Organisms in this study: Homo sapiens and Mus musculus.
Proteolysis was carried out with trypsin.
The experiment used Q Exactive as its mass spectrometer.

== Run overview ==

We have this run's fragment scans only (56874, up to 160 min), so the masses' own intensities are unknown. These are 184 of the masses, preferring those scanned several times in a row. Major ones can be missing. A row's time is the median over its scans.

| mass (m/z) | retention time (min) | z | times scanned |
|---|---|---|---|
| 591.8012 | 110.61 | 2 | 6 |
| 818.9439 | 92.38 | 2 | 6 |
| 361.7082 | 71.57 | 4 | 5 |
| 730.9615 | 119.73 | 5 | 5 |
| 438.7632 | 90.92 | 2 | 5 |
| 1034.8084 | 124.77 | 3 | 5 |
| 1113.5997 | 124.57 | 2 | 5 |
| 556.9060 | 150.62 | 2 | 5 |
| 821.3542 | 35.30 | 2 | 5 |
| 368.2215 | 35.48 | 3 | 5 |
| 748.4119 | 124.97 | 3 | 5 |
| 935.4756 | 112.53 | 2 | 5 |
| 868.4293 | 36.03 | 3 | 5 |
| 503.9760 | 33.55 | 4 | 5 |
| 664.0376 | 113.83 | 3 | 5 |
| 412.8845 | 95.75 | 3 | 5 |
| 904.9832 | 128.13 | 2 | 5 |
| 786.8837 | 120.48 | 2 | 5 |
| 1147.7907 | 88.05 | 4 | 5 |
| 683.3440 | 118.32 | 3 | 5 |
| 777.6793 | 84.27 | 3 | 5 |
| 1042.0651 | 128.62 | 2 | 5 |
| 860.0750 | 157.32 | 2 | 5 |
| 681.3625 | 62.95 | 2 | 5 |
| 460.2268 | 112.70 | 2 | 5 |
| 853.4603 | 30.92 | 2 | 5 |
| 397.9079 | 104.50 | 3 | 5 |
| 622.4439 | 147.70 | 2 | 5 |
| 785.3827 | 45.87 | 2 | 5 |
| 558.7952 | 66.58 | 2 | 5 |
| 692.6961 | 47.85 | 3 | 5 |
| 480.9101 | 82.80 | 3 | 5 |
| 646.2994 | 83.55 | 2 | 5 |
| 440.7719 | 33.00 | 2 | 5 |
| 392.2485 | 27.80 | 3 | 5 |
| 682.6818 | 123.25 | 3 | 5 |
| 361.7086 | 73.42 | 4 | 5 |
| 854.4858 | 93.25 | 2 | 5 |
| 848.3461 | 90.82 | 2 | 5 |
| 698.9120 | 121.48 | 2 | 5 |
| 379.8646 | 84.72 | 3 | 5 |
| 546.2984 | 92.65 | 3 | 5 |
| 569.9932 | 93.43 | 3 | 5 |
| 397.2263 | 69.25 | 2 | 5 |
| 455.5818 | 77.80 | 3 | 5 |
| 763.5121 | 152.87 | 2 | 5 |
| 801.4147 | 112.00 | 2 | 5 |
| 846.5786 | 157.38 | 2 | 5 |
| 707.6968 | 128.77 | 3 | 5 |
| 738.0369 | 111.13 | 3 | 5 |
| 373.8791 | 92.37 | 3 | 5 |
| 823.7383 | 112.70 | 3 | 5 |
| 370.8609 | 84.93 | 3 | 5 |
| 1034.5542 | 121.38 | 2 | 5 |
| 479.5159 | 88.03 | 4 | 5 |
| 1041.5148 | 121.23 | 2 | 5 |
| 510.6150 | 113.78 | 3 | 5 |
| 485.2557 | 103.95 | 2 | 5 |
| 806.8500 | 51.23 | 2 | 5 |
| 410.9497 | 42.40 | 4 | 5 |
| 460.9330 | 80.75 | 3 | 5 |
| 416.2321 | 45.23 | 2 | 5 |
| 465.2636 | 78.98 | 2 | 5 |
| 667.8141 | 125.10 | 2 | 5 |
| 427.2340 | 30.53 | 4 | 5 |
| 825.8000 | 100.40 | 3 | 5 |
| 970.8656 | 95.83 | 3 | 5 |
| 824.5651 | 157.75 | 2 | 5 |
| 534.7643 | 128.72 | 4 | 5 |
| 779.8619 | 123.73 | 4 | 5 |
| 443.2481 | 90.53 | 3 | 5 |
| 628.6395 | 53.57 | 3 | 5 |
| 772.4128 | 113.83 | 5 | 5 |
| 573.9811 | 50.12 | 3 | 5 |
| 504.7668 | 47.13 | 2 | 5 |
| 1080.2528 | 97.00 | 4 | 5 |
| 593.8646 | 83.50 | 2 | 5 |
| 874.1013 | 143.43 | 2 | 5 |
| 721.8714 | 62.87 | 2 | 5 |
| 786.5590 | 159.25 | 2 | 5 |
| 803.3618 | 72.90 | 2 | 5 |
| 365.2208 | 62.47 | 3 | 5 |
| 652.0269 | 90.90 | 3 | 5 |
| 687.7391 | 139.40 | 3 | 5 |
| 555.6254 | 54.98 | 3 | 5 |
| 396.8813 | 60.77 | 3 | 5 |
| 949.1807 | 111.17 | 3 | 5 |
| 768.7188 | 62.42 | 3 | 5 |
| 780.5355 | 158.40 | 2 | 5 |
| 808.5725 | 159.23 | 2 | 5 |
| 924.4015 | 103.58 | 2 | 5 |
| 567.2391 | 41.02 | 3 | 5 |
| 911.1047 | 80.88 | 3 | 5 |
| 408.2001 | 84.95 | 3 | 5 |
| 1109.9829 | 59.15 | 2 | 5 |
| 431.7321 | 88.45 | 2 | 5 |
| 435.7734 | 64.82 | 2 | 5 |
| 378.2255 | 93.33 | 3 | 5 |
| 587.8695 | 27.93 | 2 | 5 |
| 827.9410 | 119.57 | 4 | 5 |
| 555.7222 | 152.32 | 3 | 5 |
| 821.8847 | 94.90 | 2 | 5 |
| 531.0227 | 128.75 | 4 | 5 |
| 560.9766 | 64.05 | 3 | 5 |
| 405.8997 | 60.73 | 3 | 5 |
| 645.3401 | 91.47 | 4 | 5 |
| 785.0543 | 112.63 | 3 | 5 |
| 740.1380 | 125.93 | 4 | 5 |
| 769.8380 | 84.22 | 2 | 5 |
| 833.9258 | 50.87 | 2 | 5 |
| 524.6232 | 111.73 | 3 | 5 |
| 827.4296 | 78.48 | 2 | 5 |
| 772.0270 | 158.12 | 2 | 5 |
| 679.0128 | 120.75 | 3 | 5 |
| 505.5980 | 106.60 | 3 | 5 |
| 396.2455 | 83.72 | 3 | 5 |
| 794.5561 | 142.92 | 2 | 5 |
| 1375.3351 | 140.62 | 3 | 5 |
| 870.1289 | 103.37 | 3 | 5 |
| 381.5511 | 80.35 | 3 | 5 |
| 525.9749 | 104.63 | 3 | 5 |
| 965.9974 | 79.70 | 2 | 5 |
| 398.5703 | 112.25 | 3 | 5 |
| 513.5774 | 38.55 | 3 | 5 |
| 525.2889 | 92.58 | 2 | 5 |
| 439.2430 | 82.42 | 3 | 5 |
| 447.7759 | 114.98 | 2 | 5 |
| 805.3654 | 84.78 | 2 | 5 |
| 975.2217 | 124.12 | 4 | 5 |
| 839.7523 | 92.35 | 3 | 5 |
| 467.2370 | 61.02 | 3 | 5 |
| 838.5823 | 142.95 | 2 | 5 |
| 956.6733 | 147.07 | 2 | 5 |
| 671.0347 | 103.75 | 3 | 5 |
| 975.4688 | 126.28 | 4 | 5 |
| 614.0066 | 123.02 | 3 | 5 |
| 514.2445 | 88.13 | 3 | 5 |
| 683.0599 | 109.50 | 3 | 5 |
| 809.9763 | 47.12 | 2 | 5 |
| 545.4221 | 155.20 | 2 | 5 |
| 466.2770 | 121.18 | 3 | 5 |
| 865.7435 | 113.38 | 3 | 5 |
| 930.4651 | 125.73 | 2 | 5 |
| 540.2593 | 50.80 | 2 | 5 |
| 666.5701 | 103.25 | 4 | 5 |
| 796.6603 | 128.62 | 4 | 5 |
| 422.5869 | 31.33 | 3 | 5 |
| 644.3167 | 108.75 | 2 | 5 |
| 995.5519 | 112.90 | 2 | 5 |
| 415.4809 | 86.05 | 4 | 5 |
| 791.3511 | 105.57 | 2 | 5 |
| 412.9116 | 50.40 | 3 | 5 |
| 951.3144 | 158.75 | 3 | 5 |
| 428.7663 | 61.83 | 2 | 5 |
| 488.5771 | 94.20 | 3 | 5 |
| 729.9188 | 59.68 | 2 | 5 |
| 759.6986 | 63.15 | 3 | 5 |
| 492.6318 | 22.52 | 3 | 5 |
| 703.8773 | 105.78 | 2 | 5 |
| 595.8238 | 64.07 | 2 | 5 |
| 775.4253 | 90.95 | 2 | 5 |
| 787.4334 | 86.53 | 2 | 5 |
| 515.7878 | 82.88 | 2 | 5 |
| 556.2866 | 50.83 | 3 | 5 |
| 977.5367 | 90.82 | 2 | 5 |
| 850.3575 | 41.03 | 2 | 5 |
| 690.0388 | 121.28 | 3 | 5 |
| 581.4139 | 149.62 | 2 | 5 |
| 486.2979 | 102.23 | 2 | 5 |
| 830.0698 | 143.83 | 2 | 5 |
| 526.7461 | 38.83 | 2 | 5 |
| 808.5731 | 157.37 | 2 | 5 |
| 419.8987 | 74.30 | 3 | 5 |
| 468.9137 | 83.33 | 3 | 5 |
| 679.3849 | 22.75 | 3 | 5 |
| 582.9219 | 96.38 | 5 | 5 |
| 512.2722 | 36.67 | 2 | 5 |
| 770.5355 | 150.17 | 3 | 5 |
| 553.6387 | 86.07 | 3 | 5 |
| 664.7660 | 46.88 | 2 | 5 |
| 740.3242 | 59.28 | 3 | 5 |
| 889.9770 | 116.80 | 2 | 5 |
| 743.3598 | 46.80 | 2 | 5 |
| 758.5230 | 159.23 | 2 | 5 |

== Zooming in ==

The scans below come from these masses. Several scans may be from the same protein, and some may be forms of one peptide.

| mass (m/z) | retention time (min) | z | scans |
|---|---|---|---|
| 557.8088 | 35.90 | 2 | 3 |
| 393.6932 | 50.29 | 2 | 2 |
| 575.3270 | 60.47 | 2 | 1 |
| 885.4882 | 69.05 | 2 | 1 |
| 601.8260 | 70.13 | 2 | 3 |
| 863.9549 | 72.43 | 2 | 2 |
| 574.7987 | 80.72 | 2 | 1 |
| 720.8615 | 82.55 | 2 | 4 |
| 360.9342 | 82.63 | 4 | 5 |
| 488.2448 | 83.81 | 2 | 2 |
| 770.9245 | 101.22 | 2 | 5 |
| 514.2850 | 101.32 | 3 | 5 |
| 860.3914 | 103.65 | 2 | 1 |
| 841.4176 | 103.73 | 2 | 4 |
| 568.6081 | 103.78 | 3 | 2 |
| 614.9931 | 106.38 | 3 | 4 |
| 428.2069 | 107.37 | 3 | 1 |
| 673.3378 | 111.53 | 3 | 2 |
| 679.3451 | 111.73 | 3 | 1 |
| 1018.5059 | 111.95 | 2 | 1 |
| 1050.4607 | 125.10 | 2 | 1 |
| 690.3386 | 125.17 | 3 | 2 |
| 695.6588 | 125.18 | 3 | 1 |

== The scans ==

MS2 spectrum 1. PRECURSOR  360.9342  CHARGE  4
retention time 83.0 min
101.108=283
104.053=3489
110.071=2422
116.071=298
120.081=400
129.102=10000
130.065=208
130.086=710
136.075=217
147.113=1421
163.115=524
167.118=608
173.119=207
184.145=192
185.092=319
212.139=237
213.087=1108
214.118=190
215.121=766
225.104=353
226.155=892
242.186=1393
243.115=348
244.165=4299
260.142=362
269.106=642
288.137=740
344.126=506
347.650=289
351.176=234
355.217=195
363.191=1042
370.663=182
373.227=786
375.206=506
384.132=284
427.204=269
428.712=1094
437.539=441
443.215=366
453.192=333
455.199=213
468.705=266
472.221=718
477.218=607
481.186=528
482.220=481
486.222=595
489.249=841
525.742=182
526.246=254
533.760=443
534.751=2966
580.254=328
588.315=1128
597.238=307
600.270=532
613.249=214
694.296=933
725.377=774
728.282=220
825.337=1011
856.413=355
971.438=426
Fragment assignments:
- 147.113: y1 +K
- 244.165: y2 +P
- 375.206: y3 +M
- 489.249: y4 +N
- 588.315: y5 +V
- 725.377: y6 +H
- 363.191: y6^2+
- 856.413: y7 +M
- 428.712: y7^2+
- 971.438: y8 +D
- 486.222: y8^2+
- 534.751: y9^2+ +P
- 600.270: y10^2+ +M
- 443.215: y11^3+ +K
- 242.186: b2 +LK
- 373.227: b3 +M
- 427.204: b7^2+
- 533.760: b9^2+ +VN
- 129.102: y1-18
- 130.086: y1-17
- 226.155: y2-18
- 472.221: y4-17
- 477.218: y8-18^2+
- 525.742: y9-18^2+
- 355.217: b3-18
- 185.092: int. PD-28
- 213.087: int. PD
- 214.118: int. VN
- 260.142: int. KM
- 269.106: int. MH
- 344.126: int. MPD
- 351.176: int. HVN
- 384.132: int. DMH
- 481.186: int. PDMH
- 482.220: int. MHVN
- 580.254: int. PDMHV
- 694.296: int. PDMHVN
- 101.108: immonium K
- 104.053: immonium M
- 110.071: immonium H
Proposed peptides:
  LKMPDMHVNMPK (prob. 0.99)

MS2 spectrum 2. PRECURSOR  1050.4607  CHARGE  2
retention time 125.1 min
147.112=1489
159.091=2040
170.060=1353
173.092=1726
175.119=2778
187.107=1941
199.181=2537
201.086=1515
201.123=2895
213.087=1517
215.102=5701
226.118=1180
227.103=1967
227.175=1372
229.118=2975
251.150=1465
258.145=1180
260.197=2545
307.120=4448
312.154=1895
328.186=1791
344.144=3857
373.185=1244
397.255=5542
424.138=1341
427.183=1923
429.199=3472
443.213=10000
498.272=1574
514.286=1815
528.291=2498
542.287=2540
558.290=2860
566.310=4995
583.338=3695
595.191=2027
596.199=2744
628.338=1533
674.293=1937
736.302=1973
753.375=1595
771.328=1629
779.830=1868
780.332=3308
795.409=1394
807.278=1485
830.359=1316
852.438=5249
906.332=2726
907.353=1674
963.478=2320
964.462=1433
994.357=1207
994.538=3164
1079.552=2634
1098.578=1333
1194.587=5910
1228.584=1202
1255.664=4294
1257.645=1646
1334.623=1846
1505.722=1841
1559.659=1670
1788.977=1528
Fragment assignments:
- 147.112: y1 +K
- 260.197: y2 +L
- 397.255: y3 +H
- 583.338: y4 +W
- 795.409: y6 +PD
- 852.438: y7 +G
- 1079.552: y9 +VQ
- 1194.587: y10 +D
- 1505.722: y13 +PDV
- 753.375: y13^2+
- 215.102: b2 +VD
- 328.186: b3 +I
- 595.191: b5 +D[Cation:Fe]V
- 807.278: b7 +PD
- 906.332: b8 +V
- 566.310: y4-17
- 963.478: y8-17
- 187.107: a2
- 312.154: int. VPD
- 427.183: int. PDVD
- 429.199: int. DVDV
- 159.091: immonium W
Proposed peptides:
  VDIDVPDVDVQGPDWHLK with an iron(III) ion in place of three protons (+52.911 Da) (unlocalised) (prob. 0.90)

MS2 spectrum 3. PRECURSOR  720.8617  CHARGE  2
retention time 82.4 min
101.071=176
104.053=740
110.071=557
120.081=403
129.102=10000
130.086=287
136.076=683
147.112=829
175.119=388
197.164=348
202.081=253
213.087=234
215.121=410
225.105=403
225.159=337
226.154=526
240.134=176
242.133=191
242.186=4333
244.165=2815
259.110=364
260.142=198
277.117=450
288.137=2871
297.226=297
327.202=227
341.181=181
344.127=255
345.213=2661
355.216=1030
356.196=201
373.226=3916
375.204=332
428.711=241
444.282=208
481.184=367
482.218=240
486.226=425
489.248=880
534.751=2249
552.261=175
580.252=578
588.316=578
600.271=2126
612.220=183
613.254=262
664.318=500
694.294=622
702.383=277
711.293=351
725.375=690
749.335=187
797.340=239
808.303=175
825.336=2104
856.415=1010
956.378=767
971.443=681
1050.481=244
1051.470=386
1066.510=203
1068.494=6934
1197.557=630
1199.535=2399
The same neutral mass as scan 1, at another charge. Shared peaks include that scan's y5, y6, y7, y7^2+, y8, y8^2+, y9^2+ and y10^2+.
Fragment assignments:
- 147.112: y1 +K
- 244.165: y2 +P
- 375.204: y3 +M
- 489.248: y4 +N
- 588.316: y5 +V
- 725.375: y6 +H
- 856.415: y7 +M
- 428.711: y7^2+
- 971.443: y8 +D
- 486.226: y8^2+
- 1068.494: y9 +P
- 534.751: y9^2+
- 1199.535: y10 +M
- 600.271: y10^2+
- 664.318: y11^2+ +K
- 242.186: b2 +LK
- 373.226: b3 +M
- 1066.510: b9
- 1197.557: b10 +M
- 129.102: y1-18
- 130.086: y1-17
- 226.154: y2-18
- 1050.481: y9-18
- 1051.470: y9-17
- 225.159: b2-17
- 355.216: b3-18
- 356.196: b3-17
- 213.087: int. PD
- 260.142: int. KM
- 344.127: int. MPD
- 481.184: int. PDMH
- 482.218: int. MHVN
- 580.252: int. PDMHV
- 694.294: int. PDMHVN
- 104.053: immonium M
- 110.071: immonium H
Proposed peptides:
  LKMPDMHVNMPK (prob. 0.99)

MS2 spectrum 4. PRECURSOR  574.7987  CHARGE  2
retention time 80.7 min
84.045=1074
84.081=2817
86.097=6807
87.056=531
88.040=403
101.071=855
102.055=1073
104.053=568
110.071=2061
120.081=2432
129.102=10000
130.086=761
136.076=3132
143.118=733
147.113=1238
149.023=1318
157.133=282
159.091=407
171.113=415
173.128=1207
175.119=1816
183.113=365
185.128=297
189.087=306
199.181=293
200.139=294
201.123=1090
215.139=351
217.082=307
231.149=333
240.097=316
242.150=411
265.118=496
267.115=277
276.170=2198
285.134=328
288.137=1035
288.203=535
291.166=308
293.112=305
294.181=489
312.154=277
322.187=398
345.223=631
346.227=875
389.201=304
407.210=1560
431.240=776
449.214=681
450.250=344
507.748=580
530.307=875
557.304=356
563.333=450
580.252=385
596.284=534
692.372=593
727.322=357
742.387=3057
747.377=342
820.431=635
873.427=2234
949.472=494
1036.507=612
Fragment assignments:
- 147.113: y1 +K
- 294.181: y2 +F
- 431.240: y3 +H
- 530.307: y4 +V
- 742.387: y6 +PD
- 873.427: y7 +M
- 276.170: b2 +FK
- 407.210: b3 +M
- 129.102: y1-18
- 130.086: y1-17
- 389.201: b3-18
- 312.154: int. PDV
- 449.214: int. PDVH
- 596.284: int. PDVHF
- 84.081: immonium K-17
- 88.040: immonium D
- 104.053: immonium M
- 110.071: immonium H
- 120.081: immonium F
Proposed peptides:
  FKMPDVHFK (prob. 0.99)
Probably co-isolated: LSEQELQFR [z=2] - y1 175.119, b2 201.123, y2 322.187, y5 692.372, y6 820.431, y7 949.472, y8 1036.507

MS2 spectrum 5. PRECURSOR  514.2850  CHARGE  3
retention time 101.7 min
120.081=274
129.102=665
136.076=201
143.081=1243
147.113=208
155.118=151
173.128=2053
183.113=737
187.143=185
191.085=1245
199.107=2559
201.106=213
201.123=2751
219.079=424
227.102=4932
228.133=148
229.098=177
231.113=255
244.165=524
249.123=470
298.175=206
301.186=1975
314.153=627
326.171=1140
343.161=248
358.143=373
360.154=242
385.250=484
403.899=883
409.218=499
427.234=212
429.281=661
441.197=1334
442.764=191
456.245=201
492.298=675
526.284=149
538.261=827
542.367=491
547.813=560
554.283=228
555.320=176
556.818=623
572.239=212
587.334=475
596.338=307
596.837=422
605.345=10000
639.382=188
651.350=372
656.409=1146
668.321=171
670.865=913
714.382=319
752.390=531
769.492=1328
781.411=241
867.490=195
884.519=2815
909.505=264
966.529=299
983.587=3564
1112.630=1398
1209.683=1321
Fragment assignments:
- 147.113: y1 +K
- 244.165: y2 +P
- 301.186: y3 +G
- 429.281: y4 +K
- 542.367: y5 +L
- 656.409: y6 +N
- 769.492: y7 +L
- 385.250: y7^2+
- 884.519: y8 +D
- 442.764: y8^2+
- 983.587: y9 +V
- 492.298: y9^2+
- 1112.630: y10 +E
- 556.818: y10^2+
- 1209.683: y11 +P
- 605.345: y11^2+
- 403.899: y11^3+
- 670.865: y12^2+ +M
- 714.382: y13^2+ +S
- 201.123: b2 +IS
- 129.102: y1-18
- 639.382: y6-17
- 867.490: y8-17
- 547.813: y10-18^2+
- 596.338: y11-18^2+
- 596.837: y11-17^2+
- 183.113: b2-18
- 314.153: b3-18
- 173.128: a2
- 191.085: int. SM-28
- 199.107: int. PE-28
- 201.106: int. MP-28
- 219.079: int. SM
- 227.102: int. PE
- 228.133: int. LN
- 229.098: int. MP
- 326.171: int. PEV
- 343.161: int. DLN
- 358.143: int. MPE
- 441.197: int. PEVD
- 456.245: int. DLNL
- 554.283: int. PEVDL
- 668.321: int. PEVDLN
Proposed peptides:
  ISMPEVDLNLKGPK (prob. 0.98)

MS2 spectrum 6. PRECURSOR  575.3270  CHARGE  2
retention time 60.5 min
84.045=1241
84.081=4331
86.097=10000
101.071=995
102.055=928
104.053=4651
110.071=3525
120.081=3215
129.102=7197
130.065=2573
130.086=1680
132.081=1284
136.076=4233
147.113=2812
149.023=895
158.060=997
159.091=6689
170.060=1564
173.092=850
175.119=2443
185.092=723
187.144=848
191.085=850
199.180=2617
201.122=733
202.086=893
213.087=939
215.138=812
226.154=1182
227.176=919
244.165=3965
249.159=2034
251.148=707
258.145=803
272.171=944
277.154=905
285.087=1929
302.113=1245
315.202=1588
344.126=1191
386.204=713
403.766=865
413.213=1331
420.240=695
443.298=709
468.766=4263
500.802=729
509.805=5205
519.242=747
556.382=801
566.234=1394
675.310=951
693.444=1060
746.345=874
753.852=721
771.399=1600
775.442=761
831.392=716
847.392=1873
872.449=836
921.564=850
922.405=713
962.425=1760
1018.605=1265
Fragment assignments:
- 147.113: y1 +K
- 244.165: y2 +P
- 315.202: y3 +A
- 443.298: y4 +K
- 556.382: y5 +L
- 693.444: y6 +H
- 403.766: y7^2+ +L
- 1018.605: y9 +PD
- 509.805: y9^2+
- 344.126: b3 +MPD
- 129.102: y1-18
- 130.086: y1-17
- 226.154: y2-18
- 500.802: y9-18^2+
- 84.081: immonium K-17
- 86.097: immonium L/I
- 104.053: immonium M
- 110.071: immonium H
Proposed peptides:
  MPDLHLKAPK (prob. 0.99)
Probably co-isolated: WDTAFDHEK [z=2] - b2 302.113, y3 413.213, y5 675.310, y6 746.345, y7 847.392, y8 962.425

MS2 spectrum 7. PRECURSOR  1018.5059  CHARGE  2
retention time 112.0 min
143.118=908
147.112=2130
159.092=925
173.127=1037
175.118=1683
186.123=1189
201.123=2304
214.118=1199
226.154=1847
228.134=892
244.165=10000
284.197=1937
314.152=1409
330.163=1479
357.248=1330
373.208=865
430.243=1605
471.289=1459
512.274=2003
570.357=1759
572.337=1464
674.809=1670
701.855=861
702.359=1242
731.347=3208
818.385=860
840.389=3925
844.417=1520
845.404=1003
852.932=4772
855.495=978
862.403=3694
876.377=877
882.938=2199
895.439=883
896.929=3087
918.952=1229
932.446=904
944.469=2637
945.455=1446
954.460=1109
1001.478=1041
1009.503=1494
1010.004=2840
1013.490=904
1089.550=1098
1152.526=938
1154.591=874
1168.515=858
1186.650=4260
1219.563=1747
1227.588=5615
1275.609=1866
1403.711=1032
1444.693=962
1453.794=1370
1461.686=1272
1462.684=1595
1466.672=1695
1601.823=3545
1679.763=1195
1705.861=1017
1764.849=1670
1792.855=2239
Fragment assignments:
- 147.112: y1 +K
- 244.165: y2 +P
- 357.248: y3 +L
- 471.289: y4 +N
- 570.357: y5 +V
- 1089.550: y10
- 1275.609: y12 +GE
- 1403.711: y13 +K
- 702.359: y13^2+
- 852.932: y16^2+ +PGF
- 201.123: b2 +IS
- 1466.672: b14
- 1679.763: b16 +VN
- 840.389: b16^2+
- 1792.855: b17 +L
- 896.929: b17^2+
- 945.455: b18^2+ +P
- 226.154: y2-18
- 844.417: y16-17^2+
- 314.152: b3-18
- 173.127: a2
- 1764.849: a17
- 1009.503: precursor-18^2+
- 1010.004: precursor-17^2+
- 186.123: int. KG
- 214.118: int. VN
- 228.134: int. NL
- 430.243: int. PGFK
Proposed peptides:
  ISMPGFKGEGPEVDVNLPK and a sodium ion in place of a proton (+21.982 Da), position not fixed by the fragments (prob. 0.90)

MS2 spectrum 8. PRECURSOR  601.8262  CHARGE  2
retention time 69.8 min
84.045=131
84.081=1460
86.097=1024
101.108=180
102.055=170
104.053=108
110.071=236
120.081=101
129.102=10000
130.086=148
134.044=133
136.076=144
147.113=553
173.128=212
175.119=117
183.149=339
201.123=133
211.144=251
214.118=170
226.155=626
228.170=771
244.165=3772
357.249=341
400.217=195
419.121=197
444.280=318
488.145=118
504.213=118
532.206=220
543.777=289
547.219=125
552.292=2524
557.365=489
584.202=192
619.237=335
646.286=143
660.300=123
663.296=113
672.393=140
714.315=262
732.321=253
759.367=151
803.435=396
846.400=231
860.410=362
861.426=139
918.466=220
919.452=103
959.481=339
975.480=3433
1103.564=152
Fragment assignments:
- 147.113: y1 +K
- 244.165: y2 +P
- 357.249: y3 +L
- 444.280: y4 +S
- 557.365: y5 +I
- 672.393: y6 +D
- 803.435: y7 +M
- 918.466: y8 +D
- 975.480: y9 +G
- 1103.564: y10 +K
- 552.292: y10^2+
- 228.170: b2 +VK
- 400.217: b4 +GD
- 646.286: b6 +MD
- 759.367: b7 +I
- 846.400: b8 +S
- 959.481: b9 +L
- 129.102: y1-18
- 130.086: y1-17
- 226.155: y2-18
- 543.777: y10-17^2+
- 211.144: b2-17
- 173.128: int. IS-28
- 201.123: int. IS
- 419.121: int. GDMD
- 84.081: immonium K-17
- 86.097: immonium L/I
- 101.108: immonium K
- 104.053: immonium M
Proposed peptides:
  VKGDMDISLPK (prob. 0.99)

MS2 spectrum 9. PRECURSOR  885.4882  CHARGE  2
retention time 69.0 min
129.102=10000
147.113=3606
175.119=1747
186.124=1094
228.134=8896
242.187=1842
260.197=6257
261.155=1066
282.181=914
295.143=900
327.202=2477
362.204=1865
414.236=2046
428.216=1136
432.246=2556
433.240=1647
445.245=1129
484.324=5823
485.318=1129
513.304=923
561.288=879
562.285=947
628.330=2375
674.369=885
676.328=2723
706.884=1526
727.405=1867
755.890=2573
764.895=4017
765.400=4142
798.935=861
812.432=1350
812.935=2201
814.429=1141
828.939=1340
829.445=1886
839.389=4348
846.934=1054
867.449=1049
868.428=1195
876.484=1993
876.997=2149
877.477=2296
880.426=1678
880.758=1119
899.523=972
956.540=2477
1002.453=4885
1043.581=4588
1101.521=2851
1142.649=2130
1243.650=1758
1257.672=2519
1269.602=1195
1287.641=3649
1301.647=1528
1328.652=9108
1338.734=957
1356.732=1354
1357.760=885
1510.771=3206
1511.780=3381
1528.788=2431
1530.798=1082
Fragment assignments:
- 147.113: y1 +K
- 260.197: y2 +I
- 432.246: y4 +GD
- 561.288: y5 +E
- 674.369: y6 +L
- 899.523: y8 +PK
- 956.540: y9 +G
- 1043.581: y10 +S
- 1142.649: y11 +V
- 1257.672: y12 +D
- 1356.732: y13 +V
- 1528.788: y15 +GD
- 764.895: y15^2+
- 828.939: y16^2+ +K
- 242.187: b2 +LK
- 414.236: b4 +GD
- 513.304: b5 +V
- 628.330: b6 +D
- 727.405: b7 +V
- 814.429: b8 +S
- 1338.734: b13
- 1510.771: b15 +GD
- 755.890: b15^2+
- 812.432: b16^2+ +I
- 129.102: y1-18
- 1511.780: y15-17
- 282.181: b3-17
- 876.484: precursor-18^2+
- 765.400: y15^2+ 13C
- 812.935: b16^2+ 13C
- 829.445: y16^2+ 13C
Proposed peptides:
  LKGDVDVSGPKLEGDIK (prob. 0.99)

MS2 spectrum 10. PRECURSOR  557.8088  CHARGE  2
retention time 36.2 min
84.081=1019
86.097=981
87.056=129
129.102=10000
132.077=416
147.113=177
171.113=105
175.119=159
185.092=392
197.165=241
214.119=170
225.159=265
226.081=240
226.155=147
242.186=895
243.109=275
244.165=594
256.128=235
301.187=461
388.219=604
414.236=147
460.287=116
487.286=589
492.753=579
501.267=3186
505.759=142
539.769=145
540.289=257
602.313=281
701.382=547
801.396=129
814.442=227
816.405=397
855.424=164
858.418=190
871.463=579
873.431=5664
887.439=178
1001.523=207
Compared with scan 9, the neutral mass is about 655.36 Da lighter. Recurring here: that scan's b2, b4 and y1. Shifted by that mass: that scan's y8 to 244.165 (y2 here), y9 to 301.187 (y3 here), y10 to 388.219 (y4 here), y11 to 487.286 (y5 here), y12 to 602.313 (y6 here).
Fragment assignments:
- 147.113: y1 +K
- 244.165: y2 +P
- 301.187: y3 +G
- 388.219: y4 +S
- 487.286: y5 +V
- 602.313: y6 +D
- 701.382: y7 +V
- 816.405: y8 +D
- 873.431: y9 +G
- 1001.523: y10 +K
- 501.267: y10^2+
- 242.186: b2 +LK
- 414.236: b4 +GD
- 129.102: y1-18
- 226.155: y2-18
- 855.424: y9-18
- 492.753: y10-17^2+
- 225.159: b2-17
- 84.081: immonium K-17
- 86.097: immonium L/I
Proposed peptides:
  LKGDVDVSGPK (prob. 0.99)

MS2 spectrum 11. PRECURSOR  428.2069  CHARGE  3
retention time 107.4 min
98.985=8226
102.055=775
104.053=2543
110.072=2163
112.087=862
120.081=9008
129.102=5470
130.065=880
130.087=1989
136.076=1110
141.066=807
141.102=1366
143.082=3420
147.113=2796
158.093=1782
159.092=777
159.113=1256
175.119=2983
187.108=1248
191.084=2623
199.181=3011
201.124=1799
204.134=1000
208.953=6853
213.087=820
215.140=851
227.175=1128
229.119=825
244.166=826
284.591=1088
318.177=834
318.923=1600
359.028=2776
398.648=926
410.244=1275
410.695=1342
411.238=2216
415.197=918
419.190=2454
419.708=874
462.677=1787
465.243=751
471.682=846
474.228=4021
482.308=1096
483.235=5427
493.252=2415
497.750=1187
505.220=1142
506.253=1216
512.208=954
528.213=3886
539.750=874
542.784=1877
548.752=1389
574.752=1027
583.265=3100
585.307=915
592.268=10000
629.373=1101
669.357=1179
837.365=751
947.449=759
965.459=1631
Fragment assignments:
- 147.113: y1 +K
- 244.166: y4^2+ +LNL
- 965.459: y8
- 483.235: y8^2+
- 548.752: y9^2+ +M
- 592.268: y10^2+ +S
- 187.108: b2 +VS
- 415.197: b4 +MP
- 129.102: y1-18
- 130.087: y1-17
- 947.449: y8-18
- 474.228: y8-18^2+
- 539.750: y9-18^2+
- 583.265: y10-18^2+
- 512.208: b5-18
- 159.113: a2
- 104.053: immonium M
Proposed peptides:
  VSMPDVELNLK with a calcium ion in place of two protons (+37.947 Da) (unlocalised) (prob. 0.90)

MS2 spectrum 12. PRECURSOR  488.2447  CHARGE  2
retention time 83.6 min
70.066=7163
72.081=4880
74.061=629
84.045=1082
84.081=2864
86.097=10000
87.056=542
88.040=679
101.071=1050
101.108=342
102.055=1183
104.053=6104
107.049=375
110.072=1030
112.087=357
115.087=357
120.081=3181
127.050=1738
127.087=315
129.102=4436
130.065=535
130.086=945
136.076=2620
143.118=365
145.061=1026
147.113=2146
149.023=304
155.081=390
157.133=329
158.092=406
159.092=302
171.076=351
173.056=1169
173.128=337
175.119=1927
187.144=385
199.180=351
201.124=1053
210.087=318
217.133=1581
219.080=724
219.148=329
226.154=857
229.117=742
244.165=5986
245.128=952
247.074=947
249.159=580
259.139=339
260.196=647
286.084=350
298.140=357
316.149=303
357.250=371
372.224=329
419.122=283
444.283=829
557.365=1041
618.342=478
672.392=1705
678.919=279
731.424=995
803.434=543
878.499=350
Relative to scan 8, the neutral mass is about 227.16 Da lighter. Recurring here: that scan's y1, y2, y3, y4, y5, y6 and y7. Moved by the same mass: scan 8's b4 to 173.056 (b2 here), b6 to 419.122 (b4 here).
Fragment assignments:
- 147.113: y1 +K
- 244.165: y2 +P
- 357.250: y3 +L
- 444.283: y4 +S
- 557.365: y5 +I
- 672.392: y6 +D
- 803.434: y7 +M
- 173.056: b2 +GD
- 419.122: b4 +MD
- 129.102: y1-18
- 130.086: y1-17
- 226.154: y2-18
- 286.084: b3-18
- 145.061: a2
- 173.128: int. IS-28
- 201.124: int. IS
- 219.080: int. DM-28
- 229.117: int. DI
- 247.074: int. DM
- 298.140: int. DIS-18
- 316.149: int. DIS
- 70.066: immonium P
- 84.081: immonium K-17
- 86.097: immonium L/I
- 88.040: immonium D
- 101.108: immonium K
- 104.053: immonium M
Proposed peptides:
  GDMDISLPK (prob. 0.99)

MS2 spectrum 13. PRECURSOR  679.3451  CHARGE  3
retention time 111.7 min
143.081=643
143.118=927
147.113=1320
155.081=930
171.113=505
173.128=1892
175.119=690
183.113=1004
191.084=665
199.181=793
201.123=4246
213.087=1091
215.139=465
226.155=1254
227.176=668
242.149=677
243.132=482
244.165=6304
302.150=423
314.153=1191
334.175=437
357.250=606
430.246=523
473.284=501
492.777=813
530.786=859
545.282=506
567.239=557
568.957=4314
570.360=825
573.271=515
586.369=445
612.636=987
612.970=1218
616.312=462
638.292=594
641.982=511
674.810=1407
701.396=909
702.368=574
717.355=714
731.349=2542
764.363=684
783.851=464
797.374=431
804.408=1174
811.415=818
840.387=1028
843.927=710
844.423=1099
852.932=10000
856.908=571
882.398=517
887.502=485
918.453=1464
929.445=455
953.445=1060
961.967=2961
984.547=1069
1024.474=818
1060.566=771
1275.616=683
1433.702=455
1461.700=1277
The same neutral mass as scan 7, in a different charge state and at about the same time. Shared peaks include that scan's b2, b16^2+, y1, y2, y3, y5, y12 and y16^2+.
Fragment assignments:
- 147.113: y1 +K
- 244.165: y2 +P
- 357.250: y3 +L
- 570.360: y5 +VN
- 545.282: y10^2+
- 1275.616: y12 +GE
- 804.408: y15^2+ +GFK
- 852.932: y16^2+ +P
- 568.957: y16^3+
- 918.453: y17^2+ +M
- 612.636: y17^3+
- 961.967: y18^2+ +S
- 201.123: b2 +IS
- 840.387: b16^2+
- 226.155: y2-18
- 843.927: y16-18^2+
- 844.423: y16-17^2+
- 953.445: y18-17^2+
- 183.113: b2-18
- 314.153: b3-18
- 173.128: a2
- 155.081: int. PG
- 302.150: int. PGF
- 430.246: int. PGFK
- 616.312: int. PGFKGE
- 612.970: y17^3+ 13C
Proposed peptides:
  ISMPGFKGEGPEVDVNLPK with a sodium ion in place of a proton (+21.982 Da) (unlocalised) (prob. 0.90)

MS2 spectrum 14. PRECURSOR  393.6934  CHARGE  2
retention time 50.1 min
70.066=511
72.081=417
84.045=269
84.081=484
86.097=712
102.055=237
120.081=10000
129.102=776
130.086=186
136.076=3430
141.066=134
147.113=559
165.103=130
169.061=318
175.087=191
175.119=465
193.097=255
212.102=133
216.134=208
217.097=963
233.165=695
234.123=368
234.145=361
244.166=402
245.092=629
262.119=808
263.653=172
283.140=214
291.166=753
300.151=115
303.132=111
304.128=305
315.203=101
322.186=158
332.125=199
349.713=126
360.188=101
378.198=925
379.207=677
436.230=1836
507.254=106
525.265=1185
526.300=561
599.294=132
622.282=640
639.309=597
Fragment assignments:
- 147.113: y1 +K
- 234.145: y2 +S
- 291.166: y3 +G
- 378.198: y4 +S
- 525.265: y5 +F
- 639.309: y6 +N
- 262.119: b2 +FN
- 129.102: y1-18
- 130.086: y1-17
- 216.134: y2-18
- 360.188: y4-18
- 507.254: y5-18
- 622.282: y6-17
- 245.092: b2-17
- 234.123: a2
- 84.081: immonium K-17
- 120.081: immonium F
Proposed peptides:
  FNFSGSK (prob. 0.99)

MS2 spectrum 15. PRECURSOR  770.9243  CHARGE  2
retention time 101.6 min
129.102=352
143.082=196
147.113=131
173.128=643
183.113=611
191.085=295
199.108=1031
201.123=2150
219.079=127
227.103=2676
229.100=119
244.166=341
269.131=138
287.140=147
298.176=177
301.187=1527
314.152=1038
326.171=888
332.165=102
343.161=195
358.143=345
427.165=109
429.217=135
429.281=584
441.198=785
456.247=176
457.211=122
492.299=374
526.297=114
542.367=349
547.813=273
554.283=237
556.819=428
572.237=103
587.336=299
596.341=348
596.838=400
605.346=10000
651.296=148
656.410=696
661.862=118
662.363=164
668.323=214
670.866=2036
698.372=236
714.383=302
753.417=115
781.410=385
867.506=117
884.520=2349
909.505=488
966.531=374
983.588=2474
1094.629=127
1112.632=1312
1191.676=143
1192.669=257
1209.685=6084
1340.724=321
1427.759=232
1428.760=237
The same neutral mass as scan 5, at another charge and at about the same time. The peaks in common include scan 5's y9, y9^2+, y10, y10^2+, y11, y11^2+, y12^2+ and y13^2+.
Fragment assignments:
- 147.113: y1 +K
- 244.166: y2 +P
- 301.187: y3 +G
- 429.281: y4 +K
- 542.367: y5 +L
- 656.410: y6 +N
- 884.520: y8 +DL
- 983.588: y9 +V
- 492.299: y9^2+
- 1112.632: y10 +E
- 556.819: y10^2+
- 1209.685: y11 +P
- 605.346: y11^2+
- 1340.724: y12 +M
- 670.866: y12^2+
- 1427.759: y13 +S
- 714.383: y13^2+
- 201.123: b2 +IS
- 332.165: b3 +M
- 429.217: b4 +P
- 129.102: y1-18
- 1094.629: y10-18
- 547.813: y10-18^2+
- 1191.676: y11-18
- 596.341: y11-18^2+
- 596.838: y11-17^2+
- 661.862: y12-18^2+
- 183.113: b2-18
- 314.152: b3-18
- 173.128: a2
- 191.085: int. SM-28
- 199.108: int. PE-28
- 219.079: int. SM
- 227.103: int. PE
- 229.100: int. MP
- 326.171: int. PEV
- 343.161: int. DLN
- 358.143: int. MPE
- 441.198: int. PEVD
- 456.247: int. DLNL
- 457.211: int. MPEV
- 554.283: int. PEVDL
- 668.323: int. PEVDLN
- 662.363: y12-18^2+ 13C
- 1428.760: y13 13C
Proposed peptides:
  ISMPEVDLNLKGPK (prob. 0.99)

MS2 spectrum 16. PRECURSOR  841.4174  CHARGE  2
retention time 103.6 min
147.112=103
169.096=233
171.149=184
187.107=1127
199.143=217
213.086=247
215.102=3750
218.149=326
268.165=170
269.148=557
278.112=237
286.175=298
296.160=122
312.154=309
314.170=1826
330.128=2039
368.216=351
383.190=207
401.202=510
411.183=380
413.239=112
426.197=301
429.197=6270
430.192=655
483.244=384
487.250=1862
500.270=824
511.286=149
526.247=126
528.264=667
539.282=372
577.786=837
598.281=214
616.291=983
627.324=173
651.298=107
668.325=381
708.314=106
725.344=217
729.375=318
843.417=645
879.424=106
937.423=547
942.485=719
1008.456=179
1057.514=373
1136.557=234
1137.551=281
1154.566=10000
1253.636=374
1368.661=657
Fragment assignments:
- 147.112: y1 +K
- 218.149: y2 +A
- 487.250: y5 +GPD
- 616.291: y6 +E
- 729.375: y7 +I
- 843.417: y8 +N
- 942.485: y9 +V
- 1057.514: y10 +D
- 1154.566: y11 +P
- 577.786: y11^2+
- 1253.636: y12 +V
- 627.324: y12^2+
- 1368.661: y13 +D
- 215.102: b2 +VD
- 314.170: b3 +V
- 429.197: b4 +D
- 528.264: b5 +V
- 598.281: y6-18
- 1136.557: y11-18
- 296.160: b3-18
- 411.183: b4-18
- 187.107: a2
- 286.175: a3
- 401.202: a4
- 500.270: a5
- 213.086: int. PD
- 312.154: int. DVP
- 330.128: int. DVD
- 426.197: int. PDVN
- 539.282: int. PDVNI
- 668.325: int. PDVNIE
- 1137.551: y11-18 13C
Proposed peptides:
  VDVDVPDVNIEGPDAK (prob. 0.99)

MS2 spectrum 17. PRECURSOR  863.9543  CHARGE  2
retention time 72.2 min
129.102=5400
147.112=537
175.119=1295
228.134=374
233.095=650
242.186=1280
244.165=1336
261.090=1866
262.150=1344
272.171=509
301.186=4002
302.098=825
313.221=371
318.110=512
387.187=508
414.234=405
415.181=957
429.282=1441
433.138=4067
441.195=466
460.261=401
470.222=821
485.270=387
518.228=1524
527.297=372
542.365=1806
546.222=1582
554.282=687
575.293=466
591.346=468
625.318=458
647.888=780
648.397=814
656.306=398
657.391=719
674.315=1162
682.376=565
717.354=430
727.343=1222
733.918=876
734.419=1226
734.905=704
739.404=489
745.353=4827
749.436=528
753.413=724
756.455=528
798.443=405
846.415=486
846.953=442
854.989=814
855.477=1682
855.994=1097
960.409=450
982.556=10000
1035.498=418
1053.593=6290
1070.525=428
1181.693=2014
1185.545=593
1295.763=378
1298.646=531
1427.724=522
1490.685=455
Fragment assignments:
- 147.112: y1 +K
- 244.165: y2 +P
- 301.186: y3 +G
- 429.282: y4 +K
- 542.365: y5 +I
- 657.391: y6 +D
- 756.455: y7 +V
- 982.556: y9 +PE
- 1053.593: y10 +A
- 527.297: y10^2+
- 1181.693: y11 +K
- 591.346: y11^2+
- 647.888: y12^2+ +L
- 733.918: y14^2+ +GD
- 798.443: y15^2+ +E
- 261.090: b2 +ME
- 318.110: b3 +G
- 433.138: b4 +D
- 546.222: b5 +L
- 674.315: b6 +K
- 745.353: b7 +A
- 1070.525: b10 +PEV
- 1185.545: b11 +D
- 129.102: y1-18
- 656.306: b6-18
- 727.343: b7-18
- 233.095: a2
- 518.228: a5
- 717.354: a7
- 242.186: int. LK
- 302.098: int. EGD
- 313.221: int. LKA
- 414.234: int. GDLK
- 415.181: int. EGDL
- 441.195: int. PEVD
- 554.282: int. PEVDI
- 682.376: int. PEVDIK
- 734.419: y14^2+ 13C
Proposed peptides:
  MEGDLKAPEVDIKGPK (prob. 0.99)

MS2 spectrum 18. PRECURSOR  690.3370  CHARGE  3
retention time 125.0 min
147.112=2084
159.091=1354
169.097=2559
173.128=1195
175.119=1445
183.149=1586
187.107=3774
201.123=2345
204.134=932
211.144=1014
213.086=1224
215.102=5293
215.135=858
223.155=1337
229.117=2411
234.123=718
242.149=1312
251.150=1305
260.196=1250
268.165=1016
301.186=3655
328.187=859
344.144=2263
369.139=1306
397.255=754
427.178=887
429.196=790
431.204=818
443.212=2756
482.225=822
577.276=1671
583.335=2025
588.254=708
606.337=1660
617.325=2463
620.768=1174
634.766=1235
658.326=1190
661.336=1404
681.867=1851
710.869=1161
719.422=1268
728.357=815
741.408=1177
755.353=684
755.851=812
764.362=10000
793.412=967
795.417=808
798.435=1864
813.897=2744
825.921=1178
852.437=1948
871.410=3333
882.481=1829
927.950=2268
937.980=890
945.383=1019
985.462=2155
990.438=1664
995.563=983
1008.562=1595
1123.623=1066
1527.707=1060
Relative to scan 2, this peptide measures about 30.92 Da lighter. Recurring here: that scan's b2, b3, y1, y2, y3, y4, y6 and y7.
Fragment assignments:
- 147.112: y1 +K
- 260.196: y2 +L
- 397.255: y3 +H
- 583.335: y4 +W
- 795.417: y6 +PD
- 852.437: y7 +G
- 658.326: y11^2+
- 1527.707: y13 +PD
- 764.362: y13^2+
- 813.897: y14^2+ +V
- 871.410: y15^2+ +D
- 927.950: y16^2+ +I
- 985.462: y17^2+ +D
- 215.102: b2 +VD
- 328.187: b3 +I
- 443.212: b4 +D
- 990.438: b9
- 755.353: y13-18^2+
- 755.851: y13-17^2+
- 187.107: a2
- 201.123: int. DI-28
- 213.086: int. PD
- 223.155: int. HL-28
- 229.117: int. DI
- 251.150: int. HL
- 344.144: int. DID
- 427.178: int. DVPD
- 159.091: immonium W
Proposed peptides:
  VDIDVPDVDVQGPDWHLK and a sodium ion in place of a proton (+21.982 Da), position not fixed by the fragments (prob. 0.90)

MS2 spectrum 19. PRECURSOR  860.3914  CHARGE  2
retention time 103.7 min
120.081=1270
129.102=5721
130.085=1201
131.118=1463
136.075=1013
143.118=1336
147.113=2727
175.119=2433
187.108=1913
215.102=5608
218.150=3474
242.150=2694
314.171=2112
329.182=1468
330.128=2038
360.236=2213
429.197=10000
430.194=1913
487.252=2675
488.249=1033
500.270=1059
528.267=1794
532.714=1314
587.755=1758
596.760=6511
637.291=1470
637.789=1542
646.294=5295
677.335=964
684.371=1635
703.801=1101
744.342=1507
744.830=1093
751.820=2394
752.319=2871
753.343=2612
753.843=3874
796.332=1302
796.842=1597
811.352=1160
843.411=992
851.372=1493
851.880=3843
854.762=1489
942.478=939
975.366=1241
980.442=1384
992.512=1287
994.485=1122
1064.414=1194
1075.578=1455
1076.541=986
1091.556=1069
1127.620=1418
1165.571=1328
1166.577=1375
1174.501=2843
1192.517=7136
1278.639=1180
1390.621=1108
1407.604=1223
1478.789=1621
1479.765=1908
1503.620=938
Against scan 16, this peptide measures about 37.95 Da heavier. The peaks in common include scan 16's b3, b4, b5, y1, y2, y5, y8 and y9. Shifted by that mass, divided by the ion's charge: that scan's y11 to 1192.517, y11^2+ to 596.760, y12^2+ to 646.294.
Fragment assignments:
- 147.113: y1 +K
- 218.150: y2 +A
- 487.252: y5 +GPD
- 843.411: y8 +NIE
- 942.478: y9 +V
- 1192.517: y11 +PD[Cation:Ca]
- 596.760: y11^2+
- 646.294: y12^2+ +V
- 703.801: y13^2+ +D
- 753.343: y14^2+ +V
- 215.102: b2 +VD
- 314.171: b3 +V
- 429.197: b4 +D
- 528.267: b5 +V
- 129.102: y1-18
- 130.085: y1-17
- 1174.501: y11-18
- 587.755: y11-18^2+
- 637.291: y12-18^2+
- 637.789: y12-17^2+
- 744.342: y14-18^2+
- 744.830: y14-17^2+
- 187.108: a2
- 500.270: a5
- 851.880: precursor-17^2+
- 330.128: int. DVD
- 753.843: y14^2+ 13C
Proposed peptides:
  VDVDVPDVNIEGPDAK with a calcium ion in place of two protons (+37.947 Da) (unlocalised) (prob. 0.90)

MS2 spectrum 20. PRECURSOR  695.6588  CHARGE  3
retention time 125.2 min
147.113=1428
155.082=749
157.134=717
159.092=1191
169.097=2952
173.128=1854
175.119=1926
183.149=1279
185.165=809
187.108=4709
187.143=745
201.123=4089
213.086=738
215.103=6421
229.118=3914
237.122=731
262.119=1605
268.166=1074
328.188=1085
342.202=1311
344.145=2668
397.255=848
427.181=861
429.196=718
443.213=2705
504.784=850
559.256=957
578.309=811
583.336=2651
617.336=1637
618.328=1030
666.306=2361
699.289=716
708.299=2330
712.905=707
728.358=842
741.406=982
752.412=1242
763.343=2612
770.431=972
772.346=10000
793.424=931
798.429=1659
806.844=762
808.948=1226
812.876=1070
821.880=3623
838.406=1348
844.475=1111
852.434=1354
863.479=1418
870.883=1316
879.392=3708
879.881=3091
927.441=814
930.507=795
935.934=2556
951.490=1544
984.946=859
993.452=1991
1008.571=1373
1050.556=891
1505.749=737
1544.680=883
Compared with scan 2, the neutral mass is about 14.95 Da lighter. The peaks in common include scan 2's b2, b3, y1, y3, y4 and y7.
Fragment assignments:
- 147.113: y1 +K
- 397.255: y3 +HL
- 583.336: y4 +W
- 852.434: y7 +GPD
- 666.306: y11^2+
- 772.346: y13^2+ +PD
- 821.880: y14^2+ +V
- 879.392: y15^2+ +D
- 935.934: y16^2+ +I
- 993.452: y17^2+ +D
- 215.103: b2 +VD
- 328.188: b3 +I
- 443.213: b4 +D
- 763.343: y13-18^2+
- 812.876: y14-18^2+
- 870.883: y15-17^2+
- 187.108: a2
- 155.082: int. GP
- 201.123: int. DI-28
- 213.086: int. PD
- 229.118: int. DI
- 344.145: int. DID
- 427.181: int. DVPD
- 159.092: immonium W
Proposed peptides:
  VDIDVPDVDVQGPDWHLK with a calcium ion in place of two protons (+37.947 Da); the site is not settled (prob. 0.90)

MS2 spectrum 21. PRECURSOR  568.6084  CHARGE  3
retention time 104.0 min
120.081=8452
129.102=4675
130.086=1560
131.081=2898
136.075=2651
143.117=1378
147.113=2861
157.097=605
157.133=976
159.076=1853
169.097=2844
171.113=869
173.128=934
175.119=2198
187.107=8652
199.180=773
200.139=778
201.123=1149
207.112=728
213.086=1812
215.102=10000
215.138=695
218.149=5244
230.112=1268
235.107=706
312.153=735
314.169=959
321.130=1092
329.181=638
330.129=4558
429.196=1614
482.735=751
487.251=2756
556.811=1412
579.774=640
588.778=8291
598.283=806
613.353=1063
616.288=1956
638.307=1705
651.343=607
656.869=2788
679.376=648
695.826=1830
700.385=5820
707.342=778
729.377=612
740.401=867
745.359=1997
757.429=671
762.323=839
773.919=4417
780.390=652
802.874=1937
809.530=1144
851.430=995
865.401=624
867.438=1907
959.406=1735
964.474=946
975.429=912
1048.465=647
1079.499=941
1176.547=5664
Fragment assignments: no assignments
Proposed peptides: unassigned

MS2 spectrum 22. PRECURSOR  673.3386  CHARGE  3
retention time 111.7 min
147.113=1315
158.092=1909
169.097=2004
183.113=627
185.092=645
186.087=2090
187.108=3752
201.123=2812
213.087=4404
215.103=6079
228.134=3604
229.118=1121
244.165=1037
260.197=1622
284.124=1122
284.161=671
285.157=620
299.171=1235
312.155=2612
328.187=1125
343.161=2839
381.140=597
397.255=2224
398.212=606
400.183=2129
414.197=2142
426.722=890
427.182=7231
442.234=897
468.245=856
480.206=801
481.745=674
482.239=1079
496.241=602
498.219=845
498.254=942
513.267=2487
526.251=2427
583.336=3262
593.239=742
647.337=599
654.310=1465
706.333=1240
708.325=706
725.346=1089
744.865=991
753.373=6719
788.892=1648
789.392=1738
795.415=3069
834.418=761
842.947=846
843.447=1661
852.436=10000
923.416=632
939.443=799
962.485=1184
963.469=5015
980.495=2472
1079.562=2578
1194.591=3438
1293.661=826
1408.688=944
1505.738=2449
Fragment assignments:
- 147.113: y1 +K
- 260.197: y2 +L
- 397.255: y3 +H
- 583.336: y4 +W
- 795.415: y6 +PD
- 398.212: y6^2+
- 852.436: y7 +G
- 426.722: y7^2+
- 980.495: y8 +Q
- 1079.562: y9 +V
- 1194.591: y10 +D
- 1293.661: y11 +V
- 647.337: y11^2+
- 1408.688: y12 +D
- 1505.738: y13 +P
- 753.373: y13^2+
- 788.892: y14^2+ +A
- 215.103: b2 +VD
- 328.187: b3 +I
- 442.234: b4 +N
- 513.267: b5 +A
- 725.346: b7 +PD
- 939.443: b9 +VD
- 834.418: y7-18
- 962.485: y8-18
- 963.469: y8-17
- 481.745: y8-18^2+
- 482.239: y8-17^2+
- 744.865: y13-17^2+
- 496.241: b5-17
- 708.325: b7-17
- 187.108: a2
- 158.092: int. NA-28
- 169.097: int. AP
- 185.092: int. PD-28
- 186.087: int. NA
- 201.123: int. DI-28
- 213.087: int. PD
- 228.134: int. IN
- 229.118: int. DI
- 284.124: int. APD
- 285.157: int. VQG
- 299.171: int. INA
- 312.155: int. PDV
- 343.161: int. DIN
- 400.183: int. DVQG
- 414.197: int. DINA
- 427.182: int. PDVD
- 526.251: int. PDVDV
- 654.310: int. PDVDVQ
- 789.392: y14^2+ 13C
Proposed peptides:
  VDINAPDVDVQGPDWHLK (prob. 0.99)

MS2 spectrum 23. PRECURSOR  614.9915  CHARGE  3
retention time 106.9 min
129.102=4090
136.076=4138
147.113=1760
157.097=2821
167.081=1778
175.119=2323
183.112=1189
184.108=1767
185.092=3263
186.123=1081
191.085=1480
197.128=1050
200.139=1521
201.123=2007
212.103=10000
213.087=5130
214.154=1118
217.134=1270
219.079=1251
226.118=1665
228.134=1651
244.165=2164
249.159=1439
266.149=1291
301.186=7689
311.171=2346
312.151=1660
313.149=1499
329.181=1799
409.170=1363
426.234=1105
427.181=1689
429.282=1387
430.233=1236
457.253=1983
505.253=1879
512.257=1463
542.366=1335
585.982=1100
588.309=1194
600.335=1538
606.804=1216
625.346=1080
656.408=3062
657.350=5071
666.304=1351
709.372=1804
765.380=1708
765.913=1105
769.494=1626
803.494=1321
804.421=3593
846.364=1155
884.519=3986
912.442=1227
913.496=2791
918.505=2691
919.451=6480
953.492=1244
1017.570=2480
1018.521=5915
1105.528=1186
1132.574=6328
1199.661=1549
Fragment assignments:
- 147.113: y1 +K
- 244.165: y2 +P
- 301.186: y3 +G
- 429.282: y4 +K
- 542.366: y5 +L
- 656.408: y6 +N
- 769.494: y7 +L
- 884.519: y8 +D
- 1199.661: y11 +SDI
- 600.335: y11^2+
- 709.372: y13^2+ +SM
- 765.913: y14^2+ +I
- 585.982: y16^3+ +PQ
- 185.092: b2 +SP
- 313.149: b3 +Q
- 426.234: b4 +I
- 846.364: b8
- 129.102: y1-18
- 167.081: b2-18
- 157.097: a2
- 311.171: int. QIS-18
- 329.181: int. QIS
Proposed peptides:
  SPQISMSDIDLNLKGPK (prob. 0.99)

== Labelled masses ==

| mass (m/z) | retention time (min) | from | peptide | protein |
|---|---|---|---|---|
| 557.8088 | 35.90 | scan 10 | LKGDVDVSGPK | AHNAK |
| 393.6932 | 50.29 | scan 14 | FNFSGSK | AHNAK |
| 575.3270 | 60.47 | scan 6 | MPDLHLKAPK | AHNAK |
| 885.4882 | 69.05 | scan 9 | LKGDVDVSGPKLEGDIK | AHNAK |
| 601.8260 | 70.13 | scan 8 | VKGDMDISLPK | AHNAK |
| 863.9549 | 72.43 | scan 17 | MEGDLKAPEVDIKGPK | AHNAK |
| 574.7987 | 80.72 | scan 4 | FKMPDVHFK | AHNAK |
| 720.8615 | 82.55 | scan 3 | LKMPDMHVNMPK | AHNAK |
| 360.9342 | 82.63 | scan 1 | LKMPDMHVNMPK | AHNAK |
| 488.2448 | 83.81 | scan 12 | GDMDISLPK | AHNAK |
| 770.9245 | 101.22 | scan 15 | ISMPEVDLNLKGPK | AHNAK |
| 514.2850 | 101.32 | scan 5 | ISMPEVDLNLKGPK | AHNAK |
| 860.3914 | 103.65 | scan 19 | VDVDVPDVNIEGPDAK and a calcium ion in place of two protons (+37.947 Da), position not fixed by the fragments | AHNAK |
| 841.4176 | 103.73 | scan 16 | VDVDVPDVNIEGPDAK | AHNAK |
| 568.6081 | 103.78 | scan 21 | no label | - |
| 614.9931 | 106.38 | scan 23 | SPQISMSDIDLNLKGPK | AHNAK |
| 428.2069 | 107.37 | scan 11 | VSMPDVELNLK + a calcium ion in place of two protons (+37.947 Da) (site open) | AHNAK |
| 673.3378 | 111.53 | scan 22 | VDINAPDVDVQGPDWHLK | AHNAK |
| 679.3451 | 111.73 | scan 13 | ISMPGFKGEGPEVDVNLPK, carrying a sodium ion in place of a proton (+21.982 Da) at an undetermined site | AHNAK |
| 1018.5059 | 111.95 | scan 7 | ISMPGFKGEGPEVDVNLPK + a sodium ion in place of a proton (+21.982 Da) (site open) | AHNAK |
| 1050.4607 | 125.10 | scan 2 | VDIDVPDVDVQGPDWHLK + an iron(III) ion in place of three protons (+52.911 Da) (site open) | AHNAK |
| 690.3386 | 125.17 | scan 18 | VDIDVPDVDVQGPDWHLK and a sodium ion in place of a proton (+21.982 Da), position not fixed by the fragments | AHNAK |
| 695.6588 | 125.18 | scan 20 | VDIDVPDVDVQGPDWHLK and a calcium ion in place of two protons (+37.947 Da), position not fixed by the fragments | AHNAK |

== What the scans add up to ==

- Scans 1, 2, 3, 4, 5, 6, 7, 8, 9, 10, 11, 12, 13, 14, 15, 16, 17, 18, 19, 20, 22 and 23: 16 peptides of Neuroblast differentiation-associated protein AHNAK (AHNAK, Q09666). These scans cover residues 3132-3149, 3158-3176, 3186-3201, 3281-3292, 3307-3323, 3357-3363, 3415-3425, 4026-4041, 4119-4142, 4170-4187, 4507-4532 and 4607-4617 of its 5890 residues.